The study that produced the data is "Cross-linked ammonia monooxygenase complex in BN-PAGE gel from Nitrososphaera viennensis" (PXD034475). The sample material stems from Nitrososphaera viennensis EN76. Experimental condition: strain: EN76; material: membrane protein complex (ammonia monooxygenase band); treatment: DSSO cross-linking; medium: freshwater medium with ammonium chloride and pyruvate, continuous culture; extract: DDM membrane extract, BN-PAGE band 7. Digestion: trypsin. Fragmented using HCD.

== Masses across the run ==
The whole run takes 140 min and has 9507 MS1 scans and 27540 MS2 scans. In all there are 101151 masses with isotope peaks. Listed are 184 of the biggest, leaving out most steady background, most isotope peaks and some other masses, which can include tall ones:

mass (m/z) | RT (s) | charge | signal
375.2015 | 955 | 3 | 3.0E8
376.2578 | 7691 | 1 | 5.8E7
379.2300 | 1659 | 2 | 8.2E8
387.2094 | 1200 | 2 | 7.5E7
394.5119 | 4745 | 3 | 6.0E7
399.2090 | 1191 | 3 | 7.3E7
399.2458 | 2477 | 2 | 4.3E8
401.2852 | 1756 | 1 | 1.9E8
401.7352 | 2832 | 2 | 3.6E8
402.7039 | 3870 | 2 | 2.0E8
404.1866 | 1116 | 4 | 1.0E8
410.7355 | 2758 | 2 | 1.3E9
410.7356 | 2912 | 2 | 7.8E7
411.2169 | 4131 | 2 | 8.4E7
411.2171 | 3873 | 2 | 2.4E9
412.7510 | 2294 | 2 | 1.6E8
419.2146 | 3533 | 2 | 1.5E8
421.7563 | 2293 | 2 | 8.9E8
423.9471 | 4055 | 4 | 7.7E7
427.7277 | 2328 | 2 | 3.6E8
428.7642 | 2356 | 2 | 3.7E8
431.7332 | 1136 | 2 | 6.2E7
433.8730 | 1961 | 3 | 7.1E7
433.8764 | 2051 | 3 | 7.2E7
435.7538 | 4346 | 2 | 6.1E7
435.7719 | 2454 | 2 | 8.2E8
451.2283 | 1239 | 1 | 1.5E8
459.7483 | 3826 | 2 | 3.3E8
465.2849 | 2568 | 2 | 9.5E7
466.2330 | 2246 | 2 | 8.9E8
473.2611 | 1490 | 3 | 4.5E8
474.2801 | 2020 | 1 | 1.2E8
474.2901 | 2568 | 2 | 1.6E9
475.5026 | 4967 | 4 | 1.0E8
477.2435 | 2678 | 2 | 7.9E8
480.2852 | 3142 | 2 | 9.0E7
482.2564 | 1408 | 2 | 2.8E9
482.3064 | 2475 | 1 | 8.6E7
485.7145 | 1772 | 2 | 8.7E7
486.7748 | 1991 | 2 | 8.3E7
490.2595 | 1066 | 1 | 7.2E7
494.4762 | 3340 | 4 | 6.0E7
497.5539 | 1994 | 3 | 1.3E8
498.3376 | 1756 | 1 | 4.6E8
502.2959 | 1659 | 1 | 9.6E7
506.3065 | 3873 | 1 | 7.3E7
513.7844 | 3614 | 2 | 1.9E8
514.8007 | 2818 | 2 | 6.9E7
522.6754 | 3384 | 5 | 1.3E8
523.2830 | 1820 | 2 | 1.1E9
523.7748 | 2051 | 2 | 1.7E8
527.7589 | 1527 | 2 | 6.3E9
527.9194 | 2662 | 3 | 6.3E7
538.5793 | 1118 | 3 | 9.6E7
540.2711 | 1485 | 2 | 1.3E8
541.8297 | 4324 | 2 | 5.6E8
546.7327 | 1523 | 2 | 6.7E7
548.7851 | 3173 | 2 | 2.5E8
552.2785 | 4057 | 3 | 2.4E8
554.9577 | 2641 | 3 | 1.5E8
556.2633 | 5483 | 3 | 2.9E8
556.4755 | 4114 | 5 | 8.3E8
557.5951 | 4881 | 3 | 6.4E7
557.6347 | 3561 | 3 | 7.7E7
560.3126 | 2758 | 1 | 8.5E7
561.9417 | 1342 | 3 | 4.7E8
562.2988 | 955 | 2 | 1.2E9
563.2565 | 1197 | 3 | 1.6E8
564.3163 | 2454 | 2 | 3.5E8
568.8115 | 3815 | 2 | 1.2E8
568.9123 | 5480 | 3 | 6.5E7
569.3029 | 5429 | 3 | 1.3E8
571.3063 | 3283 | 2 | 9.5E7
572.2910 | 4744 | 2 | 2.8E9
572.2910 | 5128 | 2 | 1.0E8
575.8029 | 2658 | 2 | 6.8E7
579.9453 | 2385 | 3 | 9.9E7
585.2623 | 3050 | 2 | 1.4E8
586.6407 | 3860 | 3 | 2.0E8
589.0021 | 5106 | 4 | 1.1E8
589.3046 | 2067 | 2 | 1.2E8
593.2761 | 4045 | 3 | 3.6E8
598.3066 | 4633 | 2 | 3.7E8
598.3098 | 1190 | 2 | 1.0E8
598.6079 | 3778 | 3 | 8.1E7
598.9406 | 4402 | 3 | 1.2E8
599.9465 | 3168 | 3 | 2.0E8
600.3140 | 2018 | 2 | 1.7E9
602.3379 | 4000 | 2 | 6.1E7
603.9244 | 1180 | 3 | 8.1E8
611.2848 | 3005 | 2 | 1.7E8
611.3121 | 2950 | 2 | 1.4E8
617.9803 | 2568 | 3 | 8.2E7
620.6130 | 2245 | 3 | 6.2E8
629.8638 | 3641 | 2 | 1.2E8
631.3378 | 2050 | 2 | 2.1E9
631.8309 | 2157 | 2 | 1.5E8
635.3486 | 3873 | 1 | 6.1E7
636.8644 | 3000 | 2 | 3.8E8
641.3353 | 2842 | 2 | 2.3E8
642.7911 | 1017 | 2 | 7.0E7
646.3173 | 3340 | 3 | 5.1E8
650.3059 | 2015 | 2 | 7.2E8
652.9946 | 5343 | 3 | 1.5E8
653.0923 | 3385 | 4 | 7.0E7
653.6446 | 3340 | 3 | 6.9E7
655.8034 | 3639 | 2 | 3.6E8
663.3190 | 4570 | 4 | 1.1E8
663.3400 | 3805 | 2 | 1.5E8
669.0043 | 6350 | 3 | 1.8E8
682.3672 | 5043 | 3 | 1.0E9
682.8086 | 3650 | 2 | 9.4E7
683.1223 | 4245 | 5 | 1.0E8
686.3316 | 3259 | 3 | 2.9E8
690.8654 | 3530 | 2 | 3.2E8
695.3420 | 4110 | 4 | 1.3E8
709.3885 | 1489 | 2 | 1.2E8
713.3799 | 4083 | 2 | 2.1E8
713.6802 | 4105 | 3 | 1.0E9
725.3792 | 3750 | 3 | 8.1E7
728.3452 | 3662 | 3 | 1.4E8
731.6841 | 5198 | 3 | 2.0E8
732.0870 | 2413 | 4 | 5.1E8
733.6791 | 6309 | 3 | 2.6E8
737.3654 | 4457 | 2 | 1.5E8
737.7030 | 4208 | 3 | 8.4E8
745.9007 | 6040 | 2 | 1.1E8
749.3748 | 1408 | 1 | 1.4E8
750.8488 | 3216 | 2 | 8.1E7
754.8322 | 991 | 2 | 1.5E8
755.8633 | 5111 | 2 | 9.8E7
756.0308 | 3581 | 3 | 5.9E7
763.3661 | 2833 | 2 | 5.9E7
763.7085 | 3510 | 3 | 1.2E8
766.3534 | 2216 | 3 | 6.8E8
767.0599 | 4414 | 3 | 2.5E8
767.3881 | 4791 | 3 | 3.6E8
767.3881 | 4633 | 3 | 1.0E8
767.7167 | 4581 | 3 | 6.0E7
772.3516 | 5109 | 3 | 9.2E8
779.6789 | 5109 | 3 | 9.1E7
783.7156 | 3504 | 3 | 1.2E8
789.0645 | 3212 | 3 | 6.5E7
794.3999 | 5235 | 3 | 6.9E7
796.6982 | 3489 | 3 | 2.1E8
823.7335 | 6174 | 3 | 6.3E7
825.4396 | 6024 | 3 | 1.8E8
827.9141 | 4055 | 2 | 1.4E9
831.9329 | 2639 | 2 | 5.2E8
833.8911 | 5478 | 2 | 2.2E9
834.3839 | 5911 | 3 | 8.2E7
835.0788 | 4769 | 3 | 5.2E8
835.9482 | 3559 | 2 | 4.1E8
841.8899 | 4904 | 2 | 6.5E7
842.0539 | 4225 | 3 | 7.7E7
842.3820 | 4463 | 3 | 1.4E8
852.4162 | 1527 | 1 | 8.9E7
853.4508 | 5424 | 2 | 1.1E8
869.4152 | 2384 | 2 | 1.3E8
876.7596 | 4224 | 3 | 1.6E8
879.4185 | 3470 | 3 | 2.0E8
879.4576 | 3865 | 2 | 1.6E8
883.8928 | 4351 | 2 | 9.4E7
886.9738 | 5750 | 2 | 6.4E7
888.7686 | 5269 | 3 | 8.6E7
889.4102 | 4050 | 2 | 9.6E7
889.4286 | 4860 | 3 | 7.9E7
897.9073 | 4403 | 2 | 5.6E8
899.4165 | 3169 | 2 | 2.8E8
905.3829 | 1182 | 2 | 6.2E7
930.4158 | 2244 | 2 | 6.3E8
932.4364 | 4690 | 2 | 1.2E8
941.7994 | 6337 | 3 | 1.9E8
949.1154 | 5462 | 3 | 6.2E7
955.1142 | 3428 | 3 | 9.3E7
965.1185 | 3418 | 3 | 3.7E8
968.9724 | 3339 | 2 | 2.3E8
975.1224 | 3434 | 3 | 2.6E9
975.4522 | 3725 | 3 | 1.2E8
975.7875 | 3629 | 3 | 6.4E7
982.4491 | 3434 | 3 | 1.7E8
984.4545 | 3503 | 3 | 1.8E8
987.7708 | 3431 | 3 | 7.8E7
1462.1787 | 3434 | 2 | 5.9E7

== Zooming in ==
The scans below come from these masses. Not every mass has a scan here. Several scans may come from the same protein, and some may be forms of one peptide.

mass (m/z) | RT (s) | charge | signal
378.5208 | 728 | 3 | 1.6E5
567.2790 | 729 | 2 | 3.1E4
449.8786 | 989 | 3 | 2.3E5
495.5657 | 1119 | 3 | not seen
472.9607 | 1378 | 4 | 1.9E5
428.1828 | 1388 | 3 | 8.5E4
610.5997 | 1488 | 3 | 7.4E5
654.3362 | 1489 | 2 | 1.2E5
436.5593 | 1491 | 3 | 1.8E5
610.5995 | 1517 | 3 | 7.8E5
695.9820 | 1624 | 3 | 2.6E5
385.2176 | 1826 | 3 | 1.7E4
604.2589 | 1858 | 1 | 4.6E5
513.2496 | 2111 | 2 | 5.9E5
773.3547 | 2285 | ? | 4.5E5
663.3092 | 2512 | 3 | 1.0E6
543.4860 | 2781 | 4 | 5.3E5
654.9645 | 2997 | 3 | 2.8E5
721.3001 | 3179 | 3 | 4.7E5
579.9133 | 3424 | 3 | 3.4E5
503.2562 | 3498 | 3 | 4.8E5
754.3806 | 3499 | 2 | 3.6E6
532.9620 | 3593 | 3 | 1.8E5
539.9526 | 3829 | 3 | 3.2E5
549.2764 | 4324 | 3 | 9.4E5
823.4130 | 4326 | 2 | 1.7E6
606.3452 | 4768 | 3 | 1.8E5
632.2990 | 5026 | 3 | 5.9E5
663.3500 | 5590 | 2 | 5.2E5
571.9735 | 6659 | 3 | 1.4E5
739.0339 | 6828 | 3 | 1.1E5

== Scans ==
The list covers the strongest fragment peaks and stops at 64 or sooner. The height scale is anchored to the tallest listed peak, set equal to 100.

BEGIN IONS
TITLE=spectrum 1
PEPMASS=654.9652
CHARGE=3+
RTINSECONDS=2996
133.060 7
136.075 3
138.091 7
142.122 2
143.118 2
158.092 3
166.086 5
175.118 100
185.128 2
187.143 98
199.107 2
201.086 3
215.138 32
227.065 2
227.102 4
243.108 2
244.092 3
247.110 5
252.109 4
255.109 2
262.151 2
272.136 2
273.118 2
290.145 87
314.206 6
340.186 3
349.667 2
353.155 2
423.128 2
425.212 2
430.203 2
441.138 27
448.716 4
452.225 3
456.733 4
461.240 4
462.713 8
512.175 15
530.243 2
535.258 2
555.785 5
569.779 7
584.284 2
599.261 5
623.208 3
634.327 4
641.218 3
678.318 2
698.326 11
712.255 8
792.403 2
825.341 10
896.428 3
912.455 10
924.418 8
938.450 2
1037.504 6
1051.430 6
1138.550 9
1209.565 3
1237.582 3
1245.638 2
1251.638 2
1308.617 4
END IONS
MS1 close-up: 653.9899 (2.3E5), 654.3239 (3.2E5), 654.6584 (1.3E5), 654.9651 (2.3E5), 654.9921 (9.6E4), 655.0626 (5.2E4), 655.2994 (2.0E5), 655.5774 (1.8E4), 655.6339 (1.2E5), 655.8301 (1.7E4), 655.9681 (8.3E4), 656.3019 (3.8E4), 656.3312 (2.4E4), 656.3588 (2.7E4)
Assignment: TIVM[Oxidation]VTHNPELAEAC[Trioxidation]DR (prob. 0.90)
Assigned peaks: 158.092: y1-NH3, 175.118: y1, 185.128: int. LA, 187.143: a2, 199.107: int. PE-CO, 201.086: int. AE, 215.138: b2, 227.102: int. PE, 247.110: int. VM[Oxidation], 252.109: int. HN, 272.136: y2-H2O, 273.118: y2-NH3, 290.145: y2, 314.206: b3, 340.186: int. PEL, 353.155: int. THN, 423.128: y3-H2O, 441.138: y3, 452.225: int. VTHN, 456.733: b8²⁺, 461.240: b4, 512.175: y4, 569.779: b10²⁺, 623.208: y5-H2O, 641.218: y5, 712.255: y6, 825.341: y7, 912.455: b8, 1051.430: y9, 1138.550: b10, 1251.638: b11

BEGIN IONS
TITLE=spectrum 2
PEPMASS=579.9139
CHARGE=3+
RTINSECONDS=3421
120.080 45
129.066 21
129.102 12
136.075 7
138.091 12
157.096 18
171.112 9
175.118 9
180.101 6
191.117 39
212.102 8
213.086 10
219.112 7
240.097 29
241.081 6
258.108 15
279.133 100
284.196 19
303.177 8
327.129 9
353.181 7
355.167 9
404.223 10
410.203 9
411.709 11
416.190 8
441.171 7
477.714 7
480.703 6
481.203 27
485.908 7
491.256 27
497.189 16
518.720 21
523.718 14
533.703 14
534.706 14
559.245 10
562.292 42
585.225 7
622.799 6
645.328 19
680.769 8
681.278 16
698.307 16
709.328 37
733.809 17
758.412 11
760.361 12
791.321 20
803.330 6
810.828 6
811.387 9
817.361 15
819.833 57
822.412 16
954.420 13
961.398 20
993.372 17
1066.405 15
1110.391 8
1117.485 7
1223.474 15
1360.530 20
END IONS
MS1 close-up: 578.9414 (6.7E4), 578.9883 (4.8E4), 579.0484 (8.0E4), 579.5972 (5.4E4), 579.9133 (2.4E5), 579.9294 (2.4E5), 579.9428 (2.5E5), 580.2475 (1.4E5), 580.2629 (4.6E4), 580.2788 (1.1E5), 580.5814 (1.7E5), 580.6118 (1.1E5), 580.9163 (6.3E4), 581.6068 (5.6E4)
Assignment: VGDSFDYHC[Carbamidomethyl]QLHPY (prob. 0.99)
Assigned peaks: 120.080: imm(F), 129.102: a2, 136.075: imm(Y), 157.096: b2, 279.133: y2, 416.190: y3, 477.714: y7²⁺, 559.245: y8²⁺, 733.809: y11²⁺, 791.321: y12²⁺, 810.828: y13-H2O²⁺, 817.361: y6, 819.833: y13²⁺, 954.420: y7, 1117.485: y8

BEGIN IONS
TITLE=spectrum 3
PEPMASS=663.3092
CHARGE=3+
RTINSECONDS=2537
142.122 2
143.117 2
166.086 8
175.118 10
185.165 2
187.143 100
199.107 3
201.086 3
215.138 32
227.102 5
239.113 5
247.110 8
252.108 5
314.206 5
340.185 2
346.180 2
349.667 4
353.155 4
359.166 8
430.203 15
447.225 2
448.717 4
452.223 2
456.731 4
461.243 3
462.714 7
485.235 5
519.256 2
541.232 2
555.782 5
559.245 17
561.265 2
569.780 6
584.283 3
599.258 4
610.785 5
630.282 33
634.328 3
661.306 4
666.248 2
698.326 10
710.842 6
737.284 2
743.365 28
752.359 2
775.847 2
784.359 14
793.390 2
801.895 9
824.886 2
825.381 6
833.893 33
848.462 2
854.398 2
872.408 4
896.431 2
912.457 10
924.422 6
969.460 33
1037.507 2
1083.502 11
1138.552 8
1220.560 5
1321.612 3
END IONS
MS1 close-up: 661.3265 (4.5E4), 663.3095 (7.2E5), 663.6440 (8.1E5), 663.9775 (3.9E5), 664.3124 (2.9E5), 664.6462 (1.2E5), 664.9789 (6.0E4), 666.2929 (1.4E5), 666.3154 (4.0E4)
Assignment: unidentified

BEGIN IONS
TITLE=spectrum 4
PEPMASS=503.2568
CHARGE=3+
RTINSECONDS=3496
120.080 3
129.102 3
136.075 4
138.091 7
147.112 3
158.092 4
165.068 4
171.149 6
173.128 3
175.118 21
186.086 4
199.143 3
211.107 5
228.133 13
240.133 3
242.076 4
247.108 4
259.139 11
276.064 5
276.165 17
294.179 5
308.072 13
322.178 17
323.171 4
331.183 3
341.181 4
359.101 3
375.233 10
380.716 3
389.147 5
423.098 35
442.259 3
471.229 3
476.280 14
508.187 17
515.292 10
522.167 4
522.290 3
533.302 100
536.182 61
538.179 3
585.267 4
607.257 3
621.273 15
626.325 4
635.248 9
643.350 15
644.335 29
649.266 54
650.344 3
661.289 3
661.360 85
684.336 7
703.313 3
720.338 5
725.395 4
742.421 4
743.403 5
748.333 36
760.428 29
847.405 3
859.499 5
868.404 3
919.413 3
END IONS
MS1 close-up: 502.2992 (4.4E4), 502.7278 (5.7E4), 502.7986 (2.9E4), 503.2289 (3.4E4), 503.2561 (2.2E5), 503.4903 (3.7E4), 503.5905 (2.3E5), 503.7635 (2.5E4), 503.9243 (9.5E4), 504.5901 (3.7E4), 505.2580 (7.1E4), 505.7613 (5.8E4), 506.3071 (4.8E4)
Assignment: M[Oxidation]C[Carbamidomethyl]DLIVVQGTVTR (prob. 0.99)
Assigned peaks: 158.092: y1-NH3, 171.149: int. VV-CO, 175.118: y1, 186.086: int. QG, 199.143: int. VV, 228.133: int. VQ, 259.139: y2-NH3, 276.064: int. C[Carbamidomethyl]D, 276.165: y2, 308.072: b2, 322.178: y6-H2O²⁺, 331.183: y6²⁺, 359.101: b3-CH4SO, 375.233: y3, 380.716: y7²⁺, 389.147: int. C[Carbamidomethyl]DL, 423.098: b3, 476.280: y4, 508.187: a4, 515.292: y5-H2O, 533.302: y5, 536.182: b4, 585.267: b5-CH4SO, 621.273: a5, 643.350: y6-H2O, 644.335: y6-NH3, 649.266: b5, 661.360: y6, 684.336: b6-CH4SO, 720.338: a6, 742.421: y7-H2O, 743.403: y7-NH3, 748.333: b6, 760.428: y7, 847.405: b7, 859.499: y8

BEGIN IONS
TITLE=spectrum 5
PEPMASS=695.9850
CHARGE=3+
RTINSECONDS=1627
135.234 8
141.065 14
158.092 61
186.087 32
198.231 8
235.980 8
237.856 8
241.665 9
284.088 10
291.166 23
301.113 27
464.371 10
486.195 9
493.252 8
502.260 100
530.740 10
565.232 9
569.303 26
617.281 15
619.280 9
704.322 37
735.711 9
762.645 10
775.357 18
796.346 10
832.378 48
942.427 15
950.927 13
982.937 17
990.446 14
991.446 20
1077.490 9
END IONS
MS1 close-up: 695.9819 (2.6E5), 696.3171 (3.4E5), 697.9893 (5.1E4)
Assignment: NADNAIHTATSGTGASDPNSGK (prob. 0.99)
Assigned peaks: 158.092: a2, 186.087: b2, 284.088: b3-NH3, 291.166: y3, 301.113: b3, 486.195: b5, 502.260: y5, 617.281: y6, 619.280: b13-NH3²⁺, 704.322: y7, 775.357: y8, 832.378: y9, 942.427: y20-NH3²⁺, 950.927: y20²⁺, 990.446: y11, 991.446: b10-H2O

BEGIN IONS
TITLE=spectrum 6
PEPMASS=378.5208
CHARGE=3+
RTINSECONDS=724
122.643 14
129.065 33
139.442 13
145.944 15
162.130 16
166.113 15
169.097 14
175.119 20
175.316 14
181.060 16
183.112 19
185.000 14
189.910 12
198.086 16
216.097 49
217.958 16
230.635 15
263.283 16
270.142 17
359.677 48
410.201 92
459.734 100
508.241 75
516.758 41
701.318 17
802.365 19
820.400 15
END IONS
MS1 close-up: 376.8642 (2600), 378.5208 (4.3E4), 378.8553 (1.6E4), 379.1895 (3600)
Assignment: TNVTEEERR (prob. 0.99)
Assigned peaks: 166.113: y2²⁺, 175.119: y1, 198.086: b2-H2O, 216.097: b2, 230.635: y3²⁺, 359.677: y5²⁺, 410.201: y6²⁺, 459.734: y7²⁺, 508.241: y8-NH3²⁺, 516.758: y8²⁺, 701.318: y5-NH3, 802.365: y6-NH3

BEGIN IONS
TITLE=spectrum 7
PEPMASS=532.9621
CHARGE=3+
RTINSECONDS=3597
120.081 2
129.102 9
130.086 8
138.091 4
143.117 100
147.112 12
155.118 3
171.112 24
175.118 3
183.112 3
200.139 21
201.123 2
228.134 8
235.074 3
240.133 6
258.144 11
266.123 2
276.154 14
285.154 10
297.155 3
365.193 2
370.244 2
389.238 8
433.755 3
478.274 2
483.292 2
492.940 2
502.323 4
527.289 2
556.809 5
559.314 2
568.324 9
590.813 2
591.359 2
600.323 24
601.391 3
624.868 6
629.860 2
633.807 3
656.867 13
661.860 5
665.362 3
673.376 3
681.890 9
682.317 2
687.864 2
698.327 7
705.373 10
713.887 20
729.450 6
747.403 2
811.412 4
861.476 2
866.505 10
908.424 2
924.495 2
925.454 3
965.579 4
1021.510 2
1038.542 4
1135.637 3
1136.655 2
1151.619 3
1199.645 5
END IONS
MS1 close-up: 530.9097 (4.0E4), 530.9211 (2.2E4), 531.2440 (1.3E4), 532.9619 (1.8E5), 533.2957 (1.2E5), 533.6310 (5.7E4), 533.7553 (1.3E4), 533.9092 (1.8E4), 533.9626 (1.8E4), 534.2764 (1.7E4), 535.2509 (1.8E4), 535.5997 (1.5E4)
Assignment: GLNLSM[Oxidation]VHQVLIEK (prob. 0.99)
Assigned peaks: 129.102: y1-H2O, 130.086: y1-NH3, 143.117: a2, 147.112: y1, 171.112: b2, 183.112: int. LS-H2O, 200.139: int. LN-CO, 201.123: int. LS, 228.134: int. LN, 235.074: int. SM[Oxidation], 258.144: y2-H2O, 266.123: int. HQ, 276.154: y2, 285.154: b3, 365.193: int. VHQ, 389.238: y3, 433.755: y7²⁺, 478.274: int. HQVL, 483.292: y8²⁺, 502.323: y4, 527.289: prec-NH3³⁺, 556.809: y9²⁺, 568.324: y10-CH4SO²⁺, 600.323: y10²⁺, 601.391: y5, 624.868: y11-CH4SO²⁺, 656.867: y11²⁺, 681.890: y12-CH4SO²⁺, 705.373: y12-NH3²⁺, 713.887: y12²⁺, 729.450: y6, 866.505: y7, 965.579: y8, 1135.637: y10-CH4SO, 1199.645: y10

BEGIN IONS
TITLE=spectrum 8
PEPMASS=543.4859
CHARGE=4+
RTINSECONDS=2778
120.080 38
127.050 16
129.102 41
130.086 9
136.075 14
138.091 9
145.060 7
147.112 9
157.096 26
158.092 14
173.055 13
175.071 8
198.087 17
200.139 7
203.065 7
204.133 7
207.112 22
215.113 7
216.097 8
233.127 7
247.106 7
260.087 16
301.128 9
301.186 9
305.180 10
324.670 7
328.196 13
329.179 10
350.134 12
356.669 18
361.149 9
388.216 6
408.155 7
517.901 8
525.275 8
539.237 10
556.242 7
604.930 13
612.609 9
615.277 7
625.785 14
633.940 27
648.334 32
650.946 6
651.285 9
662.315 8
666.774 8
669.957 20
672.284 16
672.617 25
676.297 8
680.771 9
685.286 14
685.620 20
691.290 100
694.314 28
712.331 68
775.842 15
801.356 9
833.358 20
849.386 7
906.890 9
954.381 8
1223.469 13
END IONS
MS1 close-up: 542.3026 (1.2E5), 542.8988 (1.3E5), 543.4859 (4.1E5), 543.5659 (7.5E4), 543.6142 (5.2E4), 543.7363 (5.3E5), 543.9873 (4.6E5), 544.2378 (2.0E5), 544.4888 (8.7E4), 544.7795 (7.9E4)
Compared with scan 2, this peptide measures about 433.19 Da heavier. The peaks in common include that scan's b2. Shifted by that mass, divided by the ion's charge: that scan's y2 to 712.331 (y6 here), y3 to 849.386 (y7 here), y7²⁺ to 694.314 (y11²⁺ here), y8²⁺ to 775.842 (y12²⁺ here).
Assignment: VGDSFDYHC[Carbamidomethyl]QLHPYM[Oxidation]TGK (prob. 0.99)
Assigned peaks: 120.080: imm(F), 129.102: a2, 130.086: y1-NH3, 136.075: imm(Y), 145.060: int. GD-CO, 147.112: y1, 157.096: b2, 173.055: int. GD, 175.071: int. DS-CO, 203.065: int. DS, 204.133: y2, 260.087: int. GDS, 301.128: int. YH, 305.180: y3, 324.670: y6-CH4SO²⁺, 350.134: int. DSF, 356.669: y6²⁺, 388.216: y4-CH4SO, 408.155: int. PYM[Oxidation], 539.237: int. HC[Carbamidomethyl]QL, 604.930: y14³⁺, 615.277: y5, 625.785: y10²⁺, 633.940: y15³⁺, 648.334: y6-CH4SO, 662.315: y11-CH4SO²⁺, 672.284: y16³⁺, 672.617: y16³⁺ 13C, 691.290: y17³⁺, 694.314: y11²⁺, 712.331: y6, 775.842: y12²⁺, 801.356: y13-CH4SO²⁺, 833.358: y13²⁺, 849.386: y7, 906.890: y14²⁺

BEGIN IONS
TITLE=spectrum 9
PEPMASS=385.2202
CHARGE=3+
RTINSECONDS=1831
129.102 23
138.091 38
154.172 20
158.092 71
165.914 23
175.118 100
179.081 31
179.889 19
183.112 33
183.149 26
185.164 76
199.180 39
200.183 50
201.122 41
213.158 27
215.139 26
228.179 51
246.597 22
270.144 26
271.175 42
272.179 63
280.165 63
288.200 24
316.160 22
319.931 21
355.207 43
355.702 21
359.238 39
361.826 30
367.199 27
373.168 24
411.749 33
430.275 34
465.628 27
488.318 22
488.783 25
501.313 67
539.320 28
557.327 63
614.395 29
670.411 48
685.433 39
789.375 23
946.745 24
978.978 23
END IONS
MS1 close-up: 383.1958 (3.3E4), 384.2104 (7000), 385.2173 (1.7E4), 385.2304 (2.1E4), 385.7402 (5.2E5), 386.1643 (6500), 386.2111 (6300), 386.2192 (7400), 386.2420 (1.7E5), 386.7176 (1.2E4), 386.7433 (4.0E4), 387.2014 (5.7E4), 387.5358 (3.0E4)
Assignment: LAM[Oxidation]HAIAAAIR (prob. 0.99)
Assigned peaks: 158.092: y1-NH3, 175.118: y1, 271.175: y2-NH3, 288.200: y2, 359.238: y3, 411.749: y8²⁺, 430.275: y4, 501.313: y5, 614.395: y6, 685.433: y7

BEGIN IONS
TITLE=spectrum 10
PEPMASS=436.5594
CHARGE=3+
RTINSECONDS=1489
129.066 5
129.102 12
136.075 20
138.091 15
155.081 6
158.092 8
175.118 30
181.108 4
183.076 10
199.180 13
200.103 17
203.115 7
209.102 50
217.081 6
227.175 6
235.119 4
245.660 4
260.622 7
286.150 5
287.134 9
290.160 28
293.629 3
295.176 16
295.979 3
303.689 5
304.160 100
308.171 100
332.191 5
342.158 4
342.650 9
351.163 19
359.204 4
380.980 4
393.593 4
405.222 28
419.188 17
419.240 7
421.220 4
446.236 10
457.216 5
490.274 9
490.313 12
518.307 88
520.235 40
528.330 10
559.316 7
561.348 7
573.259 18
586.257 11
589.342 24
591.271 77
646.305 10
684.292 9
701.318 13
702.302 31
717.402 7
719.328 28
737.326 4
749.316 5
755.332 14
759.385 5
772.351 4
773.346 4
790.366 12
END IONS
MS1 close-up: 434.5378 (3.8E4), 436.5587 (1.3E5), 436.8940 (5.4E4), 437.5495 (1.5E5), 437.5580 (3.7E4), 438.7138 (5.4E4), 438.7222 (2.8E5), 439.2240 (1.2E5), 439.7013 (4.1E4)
Assignment: HAVPLAQATDER (prob. 0.99)
Assigned peaks: 158.092: y1-NH3, 175.118: y1, 181.108: a2, 200.103: int. AQ, 203.115: b4²⁺, 209.102: b2, 217.081: int. TD, 260.622: y4²⁺, 286.150: y2-H2O, 287.134: y2-NH3, 290.160: b3-H2O, 295.176: b6²⁺, 304.160: y2, 308.171: b3, 351.163: y6-H2O²⁺, 359.204: b7²⁺, 405.222: b4, 419.188: y3, 490.313: a5, 518.307: b5, 520.235: y4, 561.348: a6, 573.259: y5-H2O, 589.342: b6, 591.271: y5, 701.318: y6-H2O, 702.302: y6-NH3, 717.402: b7, 719.328: y6, 772.351: y7-H2O, 773.346: y7-NH3, 790.366: y7

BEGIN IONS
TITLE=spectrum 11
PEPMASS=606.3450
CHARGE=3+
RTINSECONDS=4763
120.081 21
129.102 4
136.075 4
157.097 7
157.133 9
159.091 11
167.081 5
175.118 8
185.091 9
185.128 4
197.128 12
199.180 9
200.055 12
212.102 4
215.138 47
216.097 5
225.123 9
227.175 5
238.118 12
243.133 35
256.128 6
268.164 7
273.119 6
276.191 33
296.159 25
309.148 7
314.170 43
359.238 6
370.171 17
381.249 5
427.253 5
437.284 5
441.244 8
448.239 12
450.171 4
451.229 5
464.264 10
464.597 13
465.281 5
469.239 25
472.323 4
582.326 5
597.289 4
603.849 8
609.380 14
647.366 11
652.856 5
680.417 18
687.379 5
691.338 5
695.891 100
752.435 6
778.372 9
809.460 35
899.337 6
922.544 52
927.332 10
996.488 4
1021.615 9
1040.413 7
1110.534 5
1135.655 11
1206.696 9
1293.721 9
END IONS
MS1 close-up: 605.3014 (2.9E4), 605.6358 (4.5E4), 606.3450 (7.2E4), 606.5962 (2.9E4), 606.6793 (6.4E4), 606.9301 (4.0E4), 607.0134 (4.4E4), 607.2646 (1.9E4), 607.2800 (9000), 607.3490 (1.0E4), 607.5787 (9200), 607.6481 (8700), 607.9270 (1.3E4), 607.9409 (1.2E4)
Assignment: EIAIPSANVIEAHIIAR (prob. 0.99)
Assigned peaks: 157.097: int. PS-CO, 157.133: int. IA-CO, 167.081: int. PS-H2O, 175.118: y1, 185.091: int. PS, 185.128: int. IA, 199.180: int. II-CO, 215.138: a2, 225.123: b2-H2O, 227.175: int. II, 238.118: int. PSA-H2O, 243.133: b2, 256.128: int. PSA, 273.119: int. SAN, 296.159: b3-H2O, 314.170: b3, 359.238: y3, 370.171: int. PSAN, 427.253: b4, 451.229: int. IEAH, 469.239: int. PSANV, 472.323: y4, 582.326: int. PSANVI, 603.849: y11²⁺, 609.380: y5, 647.366: y12²⁺, 680.417: y6, 687.379: y13-NH3²⁺, 695.891: y13²⁺, 752.435: y14²⁺, 809.460: y7, 922.544: y8, 1021.615: y9, 1135.655: y10, 1206.696: y11, 1293.721: y12

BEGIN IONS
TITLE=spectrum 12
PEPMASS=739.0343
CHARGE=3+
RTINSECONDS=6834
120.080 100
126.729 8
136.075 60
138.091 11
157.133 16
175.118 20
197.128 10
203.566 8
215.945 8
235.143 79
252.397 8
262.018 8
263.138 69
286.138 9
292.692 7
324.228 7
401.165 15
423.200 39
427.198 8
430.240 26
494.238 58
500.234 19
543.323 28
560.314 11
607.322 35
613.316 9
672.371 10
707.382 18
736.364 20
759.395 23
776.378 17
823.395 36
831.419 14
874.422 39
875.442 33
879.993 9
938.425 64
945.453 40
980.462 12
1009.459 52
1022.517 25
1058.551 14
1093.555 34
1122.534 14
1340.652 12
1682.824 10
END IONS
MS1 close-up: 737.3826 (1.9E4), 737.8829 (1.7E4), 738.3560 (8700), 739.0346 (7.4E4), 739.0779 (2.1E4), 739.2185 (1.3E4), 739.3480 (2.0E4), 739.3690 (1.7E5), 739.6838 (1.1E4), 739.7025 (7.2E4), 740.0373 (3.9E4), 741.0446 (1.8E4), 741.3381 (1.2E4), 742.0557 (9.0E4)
Assignment: VYIN[Deamidated]GIDVFALADSEIATM[Oxidation]R (prob. 0.90)
Assigned peaks: 120.080: imm(F), 136.075: imm(Y), 175.118: y1, 235.143: a2, 263.138: b2, 286.138: int. IN[Deamidated]G, 401.165: int. N[Deamidated]GID, 423.200: y3, 430.240: y4-CH4SO, 494.238: y4, 543.323: y5-CH4SO, 607.322: y5, 736.364: y6, 759.395: y7-CH4SO, 776.378: b7, 823.395: y7, 874.422: y8-CH4SO, 875.442: b8, 938.425: y8, 1009.459: y9, 1022.517: b9, 1058.551: y10-CH4SO, 1093.555: b10, 1122.534: y10, 1340.652: y12

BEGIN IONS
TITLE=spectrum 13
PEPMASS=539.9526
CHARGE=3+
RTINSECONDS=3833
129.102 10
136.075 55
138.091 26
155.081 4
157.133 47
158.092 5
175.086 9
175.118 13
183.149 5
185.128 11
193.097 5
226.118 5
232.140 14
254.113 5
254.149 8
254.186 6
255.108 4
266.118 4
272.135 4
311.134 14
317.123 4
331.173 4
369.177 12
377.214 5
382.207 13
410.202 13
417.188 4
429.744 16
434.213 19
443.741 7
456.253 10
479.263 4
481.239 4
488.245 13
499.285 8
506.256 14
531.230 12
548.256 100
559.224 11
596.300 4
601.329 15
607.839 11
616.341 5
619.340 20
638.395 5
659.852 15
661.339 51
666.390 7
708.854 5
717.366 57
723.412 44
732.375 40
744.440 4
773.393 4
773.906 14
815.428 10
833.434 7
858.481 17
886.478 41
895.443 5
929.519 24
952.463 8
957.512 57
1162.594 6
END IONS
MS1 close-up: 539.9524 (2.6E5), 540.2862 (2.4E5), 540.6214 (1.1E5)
Assignment: ALDRPLGYAINW[Oxidation]GR (prob. 0.90)
Assigned peaks: 136.075: imm(Y), 157.133: a2, 158.092: y1-NH3, 175.118: y1, 185.128: b2, 232.140: y2, 266.118: y4-NH3²⁺, 272.135: int. DR, 317.123: int. NW[Oxidation], 331.173: y5²⁺, 417.188: y3-NH3, 434.213: y3, 443.741: b8²⁺, 456.253: b4, 479.263: b9²⁺, 531.230: y4-NH3, 548.256: y4, 638.395: a6, 659.852: y11²⁺, 661.339: y5, 666.390: b6, 708.854: y12-NH3²⁺, 717.366: y12²⁺, 723.412: b7, 732.375: y6, 773.906: y13²⁺, 858.481: a8, 886.478: b8, 895.443: y7, 929.519: a9, 952.463: y8, 957.512: b9, 1162.594: y10

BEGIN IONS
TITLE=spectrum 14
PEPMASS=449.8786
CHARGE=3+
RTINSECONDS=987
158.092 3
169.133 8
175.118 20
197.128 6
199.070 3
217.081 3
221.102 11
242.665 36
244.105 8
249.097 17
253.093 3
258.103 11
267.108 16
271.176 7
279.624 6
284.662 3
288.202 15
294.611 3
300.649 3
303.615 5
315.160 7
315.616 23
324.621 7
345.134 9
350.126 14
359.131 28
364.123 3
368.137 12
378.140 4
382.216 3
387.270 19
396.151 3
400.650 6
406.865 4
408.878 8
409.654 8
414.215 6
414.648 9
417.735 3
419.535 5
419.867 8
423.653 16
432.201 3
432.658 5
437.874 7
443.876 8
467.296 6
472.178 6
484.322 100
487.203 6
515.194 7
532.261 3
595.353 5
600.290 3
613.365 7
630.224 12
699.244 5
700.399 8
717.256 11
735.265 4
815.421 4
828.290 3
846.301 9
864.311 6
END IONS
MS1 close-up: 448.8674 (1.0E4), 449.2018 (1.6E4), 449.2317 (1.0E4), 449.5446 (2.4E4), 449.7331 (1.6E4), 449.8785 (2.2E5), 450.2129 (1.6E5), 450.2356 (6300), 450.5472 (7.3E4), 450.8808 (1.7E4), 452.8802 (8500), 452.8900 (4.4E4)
Assignment: EHEHDSEPVLR (prob. 0.99)
Assigned peaks: 158.092: y1-NH3, 169.133: int. PV-CO, 175.118: y1, 197.128: int. PV, 199.070: int. SE-H2O, 217.081: int. SE, 242.665: y4²⁺, 249.097: b2-H2O, 253.093: int. HD, 258.103: b4-H2O²⁺, 267.108: b2, 271.176: y2-NH3, 288.202: y2, 315.616: b5-H2O²⁺, 324.621: b5²⁺, 359.131: b6-H2O²⁺, 368.137: b6²⁺, 378.140: b3-H2O, 387.270: y3, 396.151: b3, 406.865: y10³⁺, 423.653: b7-H2O²⁺, 432.658: b7²⁺, 443.876: prec-H2O³⁺, 467.296: y4-NH3, 472.178: b8-H2O²⁺, 484.322: y4, 515.194: b4-H2O, 532.261: y9-H2O²⁺, 595.353: y5-H2O, 613.365: y5, 630.224: b5-H2O, 700.399: y6, 717.256: b6-H2O, 735.265: b6, 815.421: y7, 846.301: b7-H2O, 864.311: b7

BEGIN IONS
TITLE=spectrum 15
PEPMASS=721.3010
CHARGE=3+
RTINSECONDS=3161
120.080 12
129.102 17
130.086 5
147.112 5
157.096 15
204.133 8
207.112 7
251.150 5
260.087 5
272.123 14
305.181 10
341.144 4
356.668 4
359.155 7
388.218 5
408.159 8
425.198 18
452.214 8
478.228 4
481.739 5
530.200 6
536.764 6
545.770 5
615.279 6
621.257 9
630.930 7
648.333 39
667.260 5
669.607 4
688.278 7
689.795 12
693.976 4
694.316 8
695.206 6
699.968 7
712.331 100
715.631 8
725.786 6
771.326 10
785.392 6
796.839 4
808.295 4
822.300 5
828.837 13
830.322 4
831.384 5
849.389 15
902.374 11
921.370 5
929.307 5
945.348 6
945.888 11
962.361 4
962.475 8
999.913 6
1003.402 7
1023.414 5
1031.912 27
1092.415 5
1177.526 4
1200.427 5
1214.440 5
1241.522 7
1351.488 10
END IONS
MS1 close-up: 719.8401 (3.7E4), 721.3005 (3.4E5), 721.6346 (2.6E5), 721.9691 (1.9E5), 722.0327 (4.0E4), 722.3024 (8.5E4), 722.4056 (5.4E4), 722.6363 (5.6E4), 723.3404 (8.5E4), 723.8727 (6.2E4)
Relative to scan 8, this peptide measures about 9.03 Da lighter. Recurring here: that scan's b2, y1, y2, y3, y5, y6, y6²⁺ and y7. Moved by the same mass, divided by the ion's charge: that scan's y11²⁺ to 689.795, y12²⁺ to 771.326, y13²⁺ to 828.837, y14²⁺ to 902.374, y15³⁺ to 630.930.
Assignment: VGDSFDYHC[Trioxidation]QLHPYM[Oxidation]TGK (prob. 0.90)
Assigned peaks: 120.080: imm(F), 129.102: a2, 130.086: y1-NH3, 147.112: y1, 157.096: b2, 204.133: y2, 251.150: int. LH, 260.087: int. GDS, 272.123: b3, 305.181: y3, 341.144: b4-H2O, 356.668: y6²⁺, 359.155: b4, 388.218: y4-CH4SO, 408.159: int. PYM[Oxidation], 425.198: y7²⁺, 452.214: y4, 481.739: y8²⁺, 530.200: int. HC[Trioxidation]QL, 536.764: y9-H2O²⁺, 545.770: y9²⁺, 615.279: y5, 630.930: y15³⁺, 648.333: y6-CH4SO, 688.278: y17³⁺, 689.795: y11²⁺, 694.316: y6-H2O, 699.968: prec-CH4SO³⁺, 712.331: y6, 715.631: prec-NH3³⁺, 725.786: b12²⁺, 771.326: y12²⁺, 785.392: y7-CH4SO, 796.839: y13-CH4SO²⁺, 828.837: y13²⁺, 831.384: y7-H2O, 849.389: y7, 902.374: y14²⁺, 921.370: b8, 945.888: y15²⁺, 962.475: y8, 999.913: y17-CH4SO²⁺, 1003.402: y16²⁺, 1031.912: y17²⁺, 1177.526: y10-CH4SO, 1200.427: b10, 1241.522: y10

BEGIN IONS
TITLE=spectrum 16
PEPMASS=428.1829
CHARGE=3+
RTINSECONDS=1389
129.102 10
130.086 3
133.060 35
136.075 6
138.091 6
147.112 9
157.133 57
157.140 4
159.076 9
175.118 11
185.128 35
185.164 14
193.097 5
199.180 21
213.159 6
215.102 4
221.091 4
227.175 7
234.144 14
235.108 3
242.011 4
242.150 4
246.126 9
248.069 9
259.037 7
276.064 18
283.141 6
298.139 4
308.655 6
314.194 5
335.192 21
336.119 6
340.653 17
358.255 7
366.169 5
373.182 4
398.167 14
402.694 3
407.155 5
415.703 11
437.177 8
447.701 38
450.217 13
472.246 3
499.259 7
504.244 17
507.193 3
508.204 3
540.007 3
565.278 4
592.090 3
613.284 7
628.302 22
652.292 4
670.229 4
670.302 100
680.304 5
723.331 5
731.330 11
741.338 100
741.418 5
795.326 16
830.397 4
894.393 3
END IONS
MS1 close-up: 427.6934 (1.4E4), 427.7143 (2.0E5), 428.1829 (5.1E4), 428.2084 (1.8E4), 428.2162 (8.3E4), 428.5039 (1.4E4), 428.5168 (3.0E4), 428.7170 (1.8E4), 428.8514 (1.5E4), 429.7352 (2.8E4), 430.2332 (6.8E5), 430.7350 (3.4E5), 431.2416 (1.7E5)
Assignment: DC[Carbamidomethyl]IVDDKM[Oxidation]DR (prob. 0.99)
Assigned peaks: 175.118: y1, 248.069: a2, 276.064: b2, 283.141: y4²⁺, 308.655: y5-CH4SO²⁺, 340.653: y5²⁺, 366.169: y6-CH4SO²⁺, 373.182: y3-CH4SO, 398.167: y6²⁺, 415.703: y7-CH4SO²⁺, 437.177: y3, 447.701: y7²⁺, 472.246: y8-CH4SO²⁺, 504.244: y8²⁺, 565.278: y4, 680.304: y5, 731.330: y6-CH4SO, 795.326: y6, 830.397: y7-CH4SO, 894.393: y7

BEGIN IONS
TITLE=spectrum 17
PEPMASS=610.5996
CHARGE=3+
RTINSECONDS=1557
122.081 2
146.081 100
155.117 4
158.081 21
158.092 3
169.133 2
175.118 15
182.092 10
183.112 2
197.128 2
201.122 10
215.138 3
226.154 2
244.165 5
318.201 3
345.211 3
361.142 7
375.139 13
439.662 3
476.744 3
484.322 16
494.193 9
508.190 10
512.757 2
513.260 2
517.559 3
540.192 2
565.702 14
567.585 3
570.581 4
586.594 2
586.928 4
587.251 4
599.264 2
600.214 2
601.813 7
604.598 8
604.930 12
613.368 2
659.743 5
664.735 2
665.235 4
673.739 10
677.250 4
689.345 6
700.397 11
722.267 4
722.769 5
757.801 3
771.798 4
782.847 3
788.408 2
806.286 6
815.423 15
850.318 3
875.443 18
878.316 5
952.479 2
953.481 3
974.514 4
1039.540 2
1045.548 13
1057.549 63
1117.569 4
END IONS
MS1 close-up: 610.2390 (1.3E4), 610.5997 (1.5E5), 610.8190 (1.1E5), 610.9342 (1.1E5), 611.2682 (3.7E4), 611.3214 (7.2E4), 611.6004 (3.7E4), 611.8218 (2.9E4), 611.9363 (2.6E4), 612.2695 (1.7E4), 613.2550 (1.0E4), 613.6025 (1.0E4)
Relative to scan 14, the neutral mass is about 482.16 Da heavier. Shared peaks include that scan's y1, y4, y5, y6 and y7. Moved by the same mass, divided by the ion's charge: that scan's b3 to 878.316 (b7 here), b5²⁺ to 565.702 (b9²⁺ here), b7²⁺ to 673.739 (b11²⁺ here).
Assignment: [Gln->pyro-Glu]-QM[Oxidation]SHEHEHDSEPVLR (prob. 0.99)
Assigned peaks: 158.092: y1-NH3, 175.118: y1, 375.139: b6²⁺, 439.662: b7²⁺, 476.744: y8²⁺, 484.322: y4, 508.190: b8²⁺, 565.702: b9²⁺, 600.214: b10-H2O²⁺, 604.598: prec-H2O³⁺, 604.930: prec-NH3³⁺, 613.368: y5, 664.735: b11-H2O²⁺, 665.235: b11-NH3²⁺, 673.739: b11²⁺, 700.397: y6, 722.267: b12²⁺, 722.769: b12²⁺ 13C, 771.798: b13²⁺, 815.423: y7, 850.318: a7, 878.316: b7, 952.479: y8

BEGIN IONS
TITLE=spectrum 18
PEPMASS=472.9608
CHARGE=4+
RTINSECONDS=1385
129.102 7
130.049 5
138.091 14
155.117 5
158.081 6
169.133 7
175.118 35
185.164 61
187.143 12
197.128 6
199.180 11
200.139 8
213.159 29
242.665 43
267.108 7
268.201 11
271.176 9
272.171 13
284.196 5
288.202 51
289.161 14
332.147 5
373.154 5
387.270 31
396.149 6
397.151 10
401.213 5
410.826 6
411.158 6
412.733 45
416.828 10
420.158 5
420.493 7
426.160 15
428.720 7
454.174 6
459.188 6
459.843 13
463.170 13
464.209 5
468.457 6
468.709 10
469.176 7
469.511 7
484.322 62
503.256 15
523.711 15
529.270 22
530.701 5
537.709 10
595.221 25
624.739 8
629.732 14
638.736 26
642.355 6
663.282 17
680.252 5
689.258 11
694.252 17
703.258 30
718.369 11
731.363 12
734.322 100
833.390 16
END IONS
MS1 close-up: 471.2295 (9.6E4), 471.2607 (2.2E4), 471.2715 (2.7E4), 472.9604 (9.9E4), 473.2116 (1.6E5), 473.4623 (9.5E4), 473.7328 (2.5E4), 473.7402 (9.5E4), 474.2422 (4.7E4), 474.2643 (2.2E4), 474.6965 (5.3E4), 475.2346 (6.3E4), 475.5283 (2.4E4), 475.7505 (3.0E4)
Relative to scan 17, this peptide measures about 59.04 Da heavier. Recurring here: scan 17's y1 and y4. Moved by the same mass, divided by the ion's charge: scan 17's b7²⁺ to 469.176, b8²⁺ to 537.709, b9²⁺ to 595.221, b11²⁺ to 703.258.
Assignment: [Acetyl]-QM[Oxidation]SHEHEHDSEPVLR (prob. 0.99)
Assigned peaks: 169.133: int. PV-CO, 175.118: y1, 185.164: int. VL-CO, 197.128: int. PV, 213.159: int. VL, 242.665: y4²⁺, 267.108: int. HE, 271.176: y2-NH3, 288.202: y2, 387.270: y3, 396.149: b6-NH3²⁺, 397.151: b9³⁺, 426.160: b10³⁺, 468.457: prec-H2O⁴⁺, 468.709: prec-NH3⁴⁺, 469.176: b7²⁺, 484.322: y4, 537.709: b8²⁺, 595.221: b9²⁺, 629.732: b10-H2O²⁺, 638.736: b10²⁺, 694.252: b11-H2O²⁺, 703.258: b11²⁺, 734.322: y12-NH3²⁺

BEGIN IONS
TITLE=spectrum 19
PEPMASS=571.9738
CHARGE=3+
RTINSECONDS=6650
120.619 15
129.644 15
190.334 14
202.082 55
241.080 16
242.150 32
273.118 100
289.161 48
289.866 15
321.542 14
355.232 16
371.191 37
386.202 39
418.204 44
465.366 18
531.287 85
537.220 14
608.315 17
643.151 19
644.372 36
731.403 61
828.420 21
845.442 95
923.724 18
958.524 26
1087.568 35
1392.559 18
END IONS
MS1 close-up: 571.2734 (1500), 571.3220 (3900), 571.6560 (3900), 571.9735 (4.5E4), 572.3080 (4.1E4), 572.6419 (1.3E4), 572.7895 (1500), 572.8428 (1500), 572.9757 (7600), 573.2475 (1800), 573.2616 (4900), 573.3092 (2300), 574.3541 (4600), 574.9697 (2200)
Assignment: SNAILQEINSLLENR (prob. 0.99)
Assigned peaks: 202.082: b2, 242.150: int. LQ, 273.118: b3, 289.161: y2, 355.232: int. ILQ, 371.191: int. LQE, 386.202: b4, 418.204: y3, 531.287: y4, 608.315: y10²⁺, 644.372: y5, 731.403: y6, 828.420: y7-NH3, 845.442: y7, 958.524: y8, 1087.568: y9

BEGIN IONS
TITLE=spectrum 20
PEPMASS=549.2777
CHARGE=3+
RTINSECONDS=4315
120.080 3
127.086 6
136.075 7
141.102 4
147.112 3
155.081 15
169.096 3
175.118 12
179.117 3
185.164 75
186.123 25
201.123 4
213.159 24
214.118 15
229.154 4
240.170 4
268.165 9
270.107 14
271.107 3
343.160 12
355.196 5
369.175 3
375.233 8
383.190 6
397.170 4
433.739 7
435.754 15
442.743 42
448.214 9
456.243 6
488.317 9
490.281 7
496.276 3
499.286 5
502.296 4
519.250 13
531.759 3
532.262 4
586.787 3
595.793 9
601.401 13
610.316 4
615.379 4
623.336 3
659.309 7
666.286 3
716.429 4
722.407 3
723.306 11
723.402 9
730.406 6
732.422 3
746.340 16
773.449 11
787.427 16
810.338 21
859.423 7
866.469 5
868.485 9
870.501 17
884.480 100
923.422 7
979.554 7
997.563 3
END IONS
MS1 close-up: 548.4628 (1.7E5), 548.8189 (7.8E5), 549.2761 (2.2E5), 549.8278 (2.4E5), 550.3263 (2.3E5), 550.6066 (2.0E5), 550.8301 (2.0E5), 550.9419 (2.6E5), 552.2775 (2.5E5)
Assignment: NVELPGILSGM[Oxidation]AGSER (prob. 0.99)
Assigned peaks: 175.118: y1, 186.123: a2, 214.118: b2, 268.165: int. LPG, 343.160: b3, 448.214: y4, 456.243: b4, 519.250: y5, 586.787: y12-H2O²⁺, 595.793: y12²⁺, 610.316: b6, 659.309: y7-CH4SO, 666.286: y6, 723.306: y7, 723.402: b7, 746.340: y8-CH4SO, 810.338: y8, 859.423: y9-CH4SO, 923.422: y9

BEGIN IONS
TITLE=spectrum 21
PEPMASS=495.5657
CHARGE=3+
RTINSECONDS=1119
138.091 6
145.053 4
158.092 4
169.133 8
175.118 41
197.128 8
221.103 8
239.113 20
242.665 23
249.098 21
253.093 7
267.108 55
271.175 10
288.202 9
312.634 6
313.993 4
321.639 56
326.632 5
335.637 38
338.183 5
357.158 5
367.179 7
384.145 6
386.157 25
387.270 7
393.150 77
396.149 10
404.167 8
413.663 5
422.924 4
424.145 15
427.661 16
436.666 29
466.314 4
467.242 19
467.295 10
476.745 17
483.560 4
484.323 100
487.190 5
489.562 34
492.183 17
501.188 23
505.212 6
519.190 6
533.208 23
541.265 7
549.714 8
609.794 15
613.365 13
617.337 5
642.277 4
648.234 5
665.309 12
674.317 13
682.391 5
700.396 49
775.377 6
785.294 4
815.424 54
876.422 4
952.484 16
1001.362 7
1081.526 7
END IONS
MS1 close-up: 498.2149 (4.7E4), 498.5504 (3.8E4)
Compared with scan 14, this peptide measures about 137.06 Da heavier. The peaks in common include that scan's y1, y2, y3, y4, y4²⁺, y5, y6 and y7. Moved by the same mass, divided by the ion's charge: that scan's b2 to 404.167 (b3 here), b3 to 533.208 (b4 here), b5²⁺ to 393.150 (b6²⁺ here), b6²⁺ to 436.666 (b7²⁺ here), b7 to 1001.362 (b8 here).
Assignment: HEHEHDSEPVLR (prob. 0.99)
Assigned peaks: 158.092: y1-NH3, 169.133: int. PV-CO, 175.118: y1, 197.128: int. PV, 239.113: a2, 242.665: y4²⁺, 249.098: b2-H2O, 253.093: int. HD, 267.108: b2, 271.175: y2-NH3, 288.202: y2, 326.632: b5-H2O²⁺, 335.637: b5²⁺, 384.145: b6-H2O²⁺, 386.157: b3-H2O, 387.270: y3, 393.150: b6²⁺, 396.149: int. EHE, 404.167: b3, 427.661: b7-H2O²⁺, 436.666: b7²⁺, 466.314: y4-H2O, 467.295: y4-NH3, 476.745: y8²⁺, 484.323: y4, 489.562: prec-H2O³⁺, 492.183: b8-H2O²⁺, 501.188: b8²⁺, 505.212: a4, 519.190: int. HEHD, 533.208: b4, 541.265: y9²⁺, 549.714: b9²⁺, 609.794: y10²⁺, 613.365: y5, 665.309: y11-H2O²⁺, 674.317: y11²⁺, 682.391: y6-H2O, 700.396: y6, 785.294: b6, 815.424: y7, 952.484: y8, 1001.362: b8, 1081.526: y9

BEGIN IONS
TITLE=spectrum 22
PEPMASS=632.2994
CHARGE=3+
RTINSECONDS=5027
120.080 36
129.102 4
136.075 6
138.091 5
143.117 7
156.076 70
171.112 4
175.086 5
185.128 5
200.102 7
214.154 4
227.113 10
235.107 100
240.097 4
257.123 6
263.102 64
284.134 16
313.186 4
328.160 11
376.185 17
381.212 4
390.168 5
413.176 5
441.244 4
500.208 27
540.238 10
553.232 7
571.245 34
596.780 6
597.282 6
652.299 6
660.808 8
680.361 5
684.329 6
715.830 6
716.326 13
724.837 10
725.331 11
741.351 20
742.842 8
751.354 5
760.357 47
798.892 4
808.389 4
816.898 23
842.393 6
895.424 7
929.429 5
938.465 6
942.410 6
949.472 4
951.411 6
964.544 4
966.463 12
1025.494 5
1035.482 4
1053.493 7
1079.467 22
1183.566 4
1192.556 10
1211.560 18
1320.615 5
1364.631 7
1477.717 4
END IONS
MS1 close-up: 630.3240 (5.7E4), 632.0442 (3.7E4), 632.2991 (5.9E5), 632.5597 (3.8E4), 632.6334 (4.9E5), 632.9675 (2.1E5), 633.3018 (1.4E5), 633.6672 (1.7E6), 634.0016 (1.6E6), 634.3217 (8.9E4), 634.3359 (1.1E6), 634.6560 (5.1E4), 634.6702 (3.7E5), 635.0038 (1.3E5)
Assignment: unknown

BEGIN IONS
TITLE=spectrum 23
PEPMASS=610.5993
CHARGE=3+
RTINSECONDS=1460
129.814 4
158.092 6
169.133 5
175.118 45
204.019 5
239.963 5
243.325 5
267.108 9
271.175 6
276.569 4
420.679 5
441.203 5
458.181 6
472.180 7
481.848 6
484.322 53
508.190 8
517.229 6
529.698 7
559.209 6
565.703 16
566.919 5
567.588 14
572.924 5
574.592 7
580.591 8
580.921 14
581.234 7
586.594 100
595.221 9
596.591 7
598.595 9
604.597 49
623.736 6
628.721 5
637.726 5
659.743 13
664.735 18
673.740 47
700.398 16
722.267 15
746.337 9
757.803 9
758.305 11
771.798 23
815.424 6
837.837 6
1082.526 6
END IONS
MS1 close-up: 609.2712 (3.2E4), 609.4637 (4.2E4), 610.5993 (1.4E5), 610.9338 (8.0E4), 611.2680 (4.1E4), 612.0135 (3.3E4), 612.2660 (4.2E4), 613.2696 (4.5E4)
Same precursor as scan 17, but 2 min earlier. Shared peaks include that scan's b9²⁺, b11²⁺, b12²⁺, b13²⁺, y1, y4, y6 and y7.
Assignment: [Gln->pyro-Glu]-QM[Oxidation]SHEHEHDSEPVLR (prob. 0.90)
Assigned peaks: 158.092: y1-NH3, 175.118: y1, 267.108: int. HE, 271.175: y2-NH3, 484.322: y4, 508.190: b8²⁺, 565.703: b9²⁺, 604.597: prec-H2O³⁺, 664.735: b11-H2O²⁺, 673.740: b11²⁺, 700.398: y6, 722.267: b12²⁺, 771.798: b13²⁺, 815.424: y7

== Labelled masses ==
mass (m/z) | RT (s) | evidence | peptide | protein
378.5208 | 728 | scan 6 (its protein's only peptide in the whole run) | TNVTEEERR | Uncharacterized protein (A0A060HKX4) (rests on one peptide)
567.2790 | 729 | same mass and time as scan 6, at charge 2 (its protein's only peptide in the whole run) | TNVTEEERR | Uncharacterized protein (A0A060HKX4) (rests on one peptide)
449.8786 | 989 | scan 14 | EHEHDSEPVLR | Putative blue (Type 1) copper domain protein (A0A060HVG4)
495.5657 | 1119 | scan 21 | HEHEHDSEPVLR | Putative blue (Type 1) copper domain protein (A0A060HVG4)
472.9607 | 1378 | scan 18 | [Acetyl]-QM[Oxidation]SHEHEHDSEPVLR | Putative blue (Type 1) copper domain protein (A0A060HVG4)
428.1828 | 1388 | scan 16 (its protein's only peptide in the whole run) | DC[Carbamidomethyl]IVDDKM[Oxidation]DR | nusA (rests on one peptide)
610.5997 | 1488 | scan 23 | [Gln->pyro-Glu]-QM[Oxidation]SHEHEHDSEPVLR | Putative blue (Type 1) copper domain protein (A0A060HVG4)
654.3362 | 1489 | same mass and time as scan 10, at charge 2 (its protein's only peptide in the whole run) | HAVPLAQATDER | Putative (P)ppGpp synthetase I, SpoT/RelA (A0A060HSH6) (rests on one peptide)
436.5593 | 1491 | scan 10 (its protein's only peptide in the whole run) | HAVPLAQATDER | Putative (P)ppGpp synthetase I, SpoT/RelA (A0A060HSH6) (rests on one peptide)
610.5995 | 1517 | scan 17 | [Gln->pyro-Glu]-QM[Oxidation]SHEHEHDSEPVLR | Putative blue (Type 1) copper domain protein (A0A060HVG4)
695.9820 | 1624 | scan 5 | NADNAIHTATSGTGASDPNSGK | Putative blue (Type 1) copper domain protein (A0A060HVG4)
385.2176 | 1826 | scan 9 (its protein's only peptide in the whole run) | LAM[Oxidation]HAIAAAIR | psmB2 (rests on one peptide)
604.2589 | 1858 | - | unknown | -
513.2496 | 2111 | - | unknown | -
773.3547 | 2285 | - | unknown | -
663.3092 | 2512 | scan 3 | unknown | -
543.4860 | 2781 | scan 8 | VGDSFDYHC[Carbamidomethyl]QLHPYM[Oxidation]TGK | Putative blue (Type 1) copper domain protein (A0A060HVG4)
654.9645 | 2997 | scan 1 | TIVM[Oxidation]VTHNPELAEAC[Trioxidation]DR | ABC efflux transporter, ATP-binding protein (A0A060HVQ3)
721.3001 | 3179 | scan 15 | VGDSFDYHC[Trioxidation]QLHPYM[Oxidation]TGK | Putative blue (Type 1) copper domain protein (A0A060HVG4)
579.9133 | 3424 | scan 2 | VGDSFDYHC[Carbamidomethyl]QLHPY | Putative blue (Type 1) copper domain protein (A0A060HVG4)
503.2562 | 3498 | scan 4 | M[Oxidation]C[Carbamidomethyl]DLIVVQGTVTR | nuoB
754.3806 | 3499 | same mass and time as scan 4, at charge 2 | M[Oxidation]C[Carbamidomethyl]DLIVVQGTVTR | nuoB
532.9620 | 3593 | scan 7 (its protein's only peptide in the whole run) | GLNLSM[Oxidation]VHQVLIEK | carB (rests on one peptide)
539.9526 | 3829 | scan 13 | ALDRPLGYAINW[Oxidation]GR | nuoB
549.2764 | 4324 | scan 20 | NVELPGILSGM[Oxidation]AGSER | ABC efflux transporter, ATP-binding protein (A0A060HVQ3)
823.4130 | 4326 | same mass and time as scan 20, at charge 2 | NVELPGILSGM[Oxidation]AGSER | ABC efflux transporter, ATP-binding protein (A0A060HVQ3)
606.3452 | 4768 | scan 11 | EIAIPSANVIEAHIIAR | Zinc-ribbon domain-containing protein (A0A060HRI8)
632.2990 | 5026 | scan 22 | unknown | -
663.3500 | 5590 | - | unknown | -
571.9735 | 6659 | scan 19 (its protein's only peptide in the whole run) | SNAILQEINSLLENR | czcD (rests on one peptide)
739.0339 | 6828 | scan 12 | VYIN[Deamidated]GIDVFALADSEIATM[Oxidation]R | ABC efflux transporter, ATP-binding protein (A0A060HVQ3)

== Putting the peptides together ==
- Scans 1, 12 and 20: 3 peptides of ABC efflux transporter, ATP-binding protein (NVIE_028580, A0A060HVQ3). These scans cover residues 83-102, 124-139 and 215-231 of its 247 residues.
- Scans 2, 5, 8, 14, 15, 17, 18, 21 and 23: 6 peptides of Putative blue (Type 1) copper domain protein (NVIE_027550, A0A060HVG4). These scans cover residues 2-16, 106-127 and 150-167 of its 284 residues.
- Scans 4 and 13: 2 peptides of NADH-quinone oxidoreductase subunit B (nuoB, A0A060HIR2). These scans cover residues 27-40 and 82-94 of its 173 residues.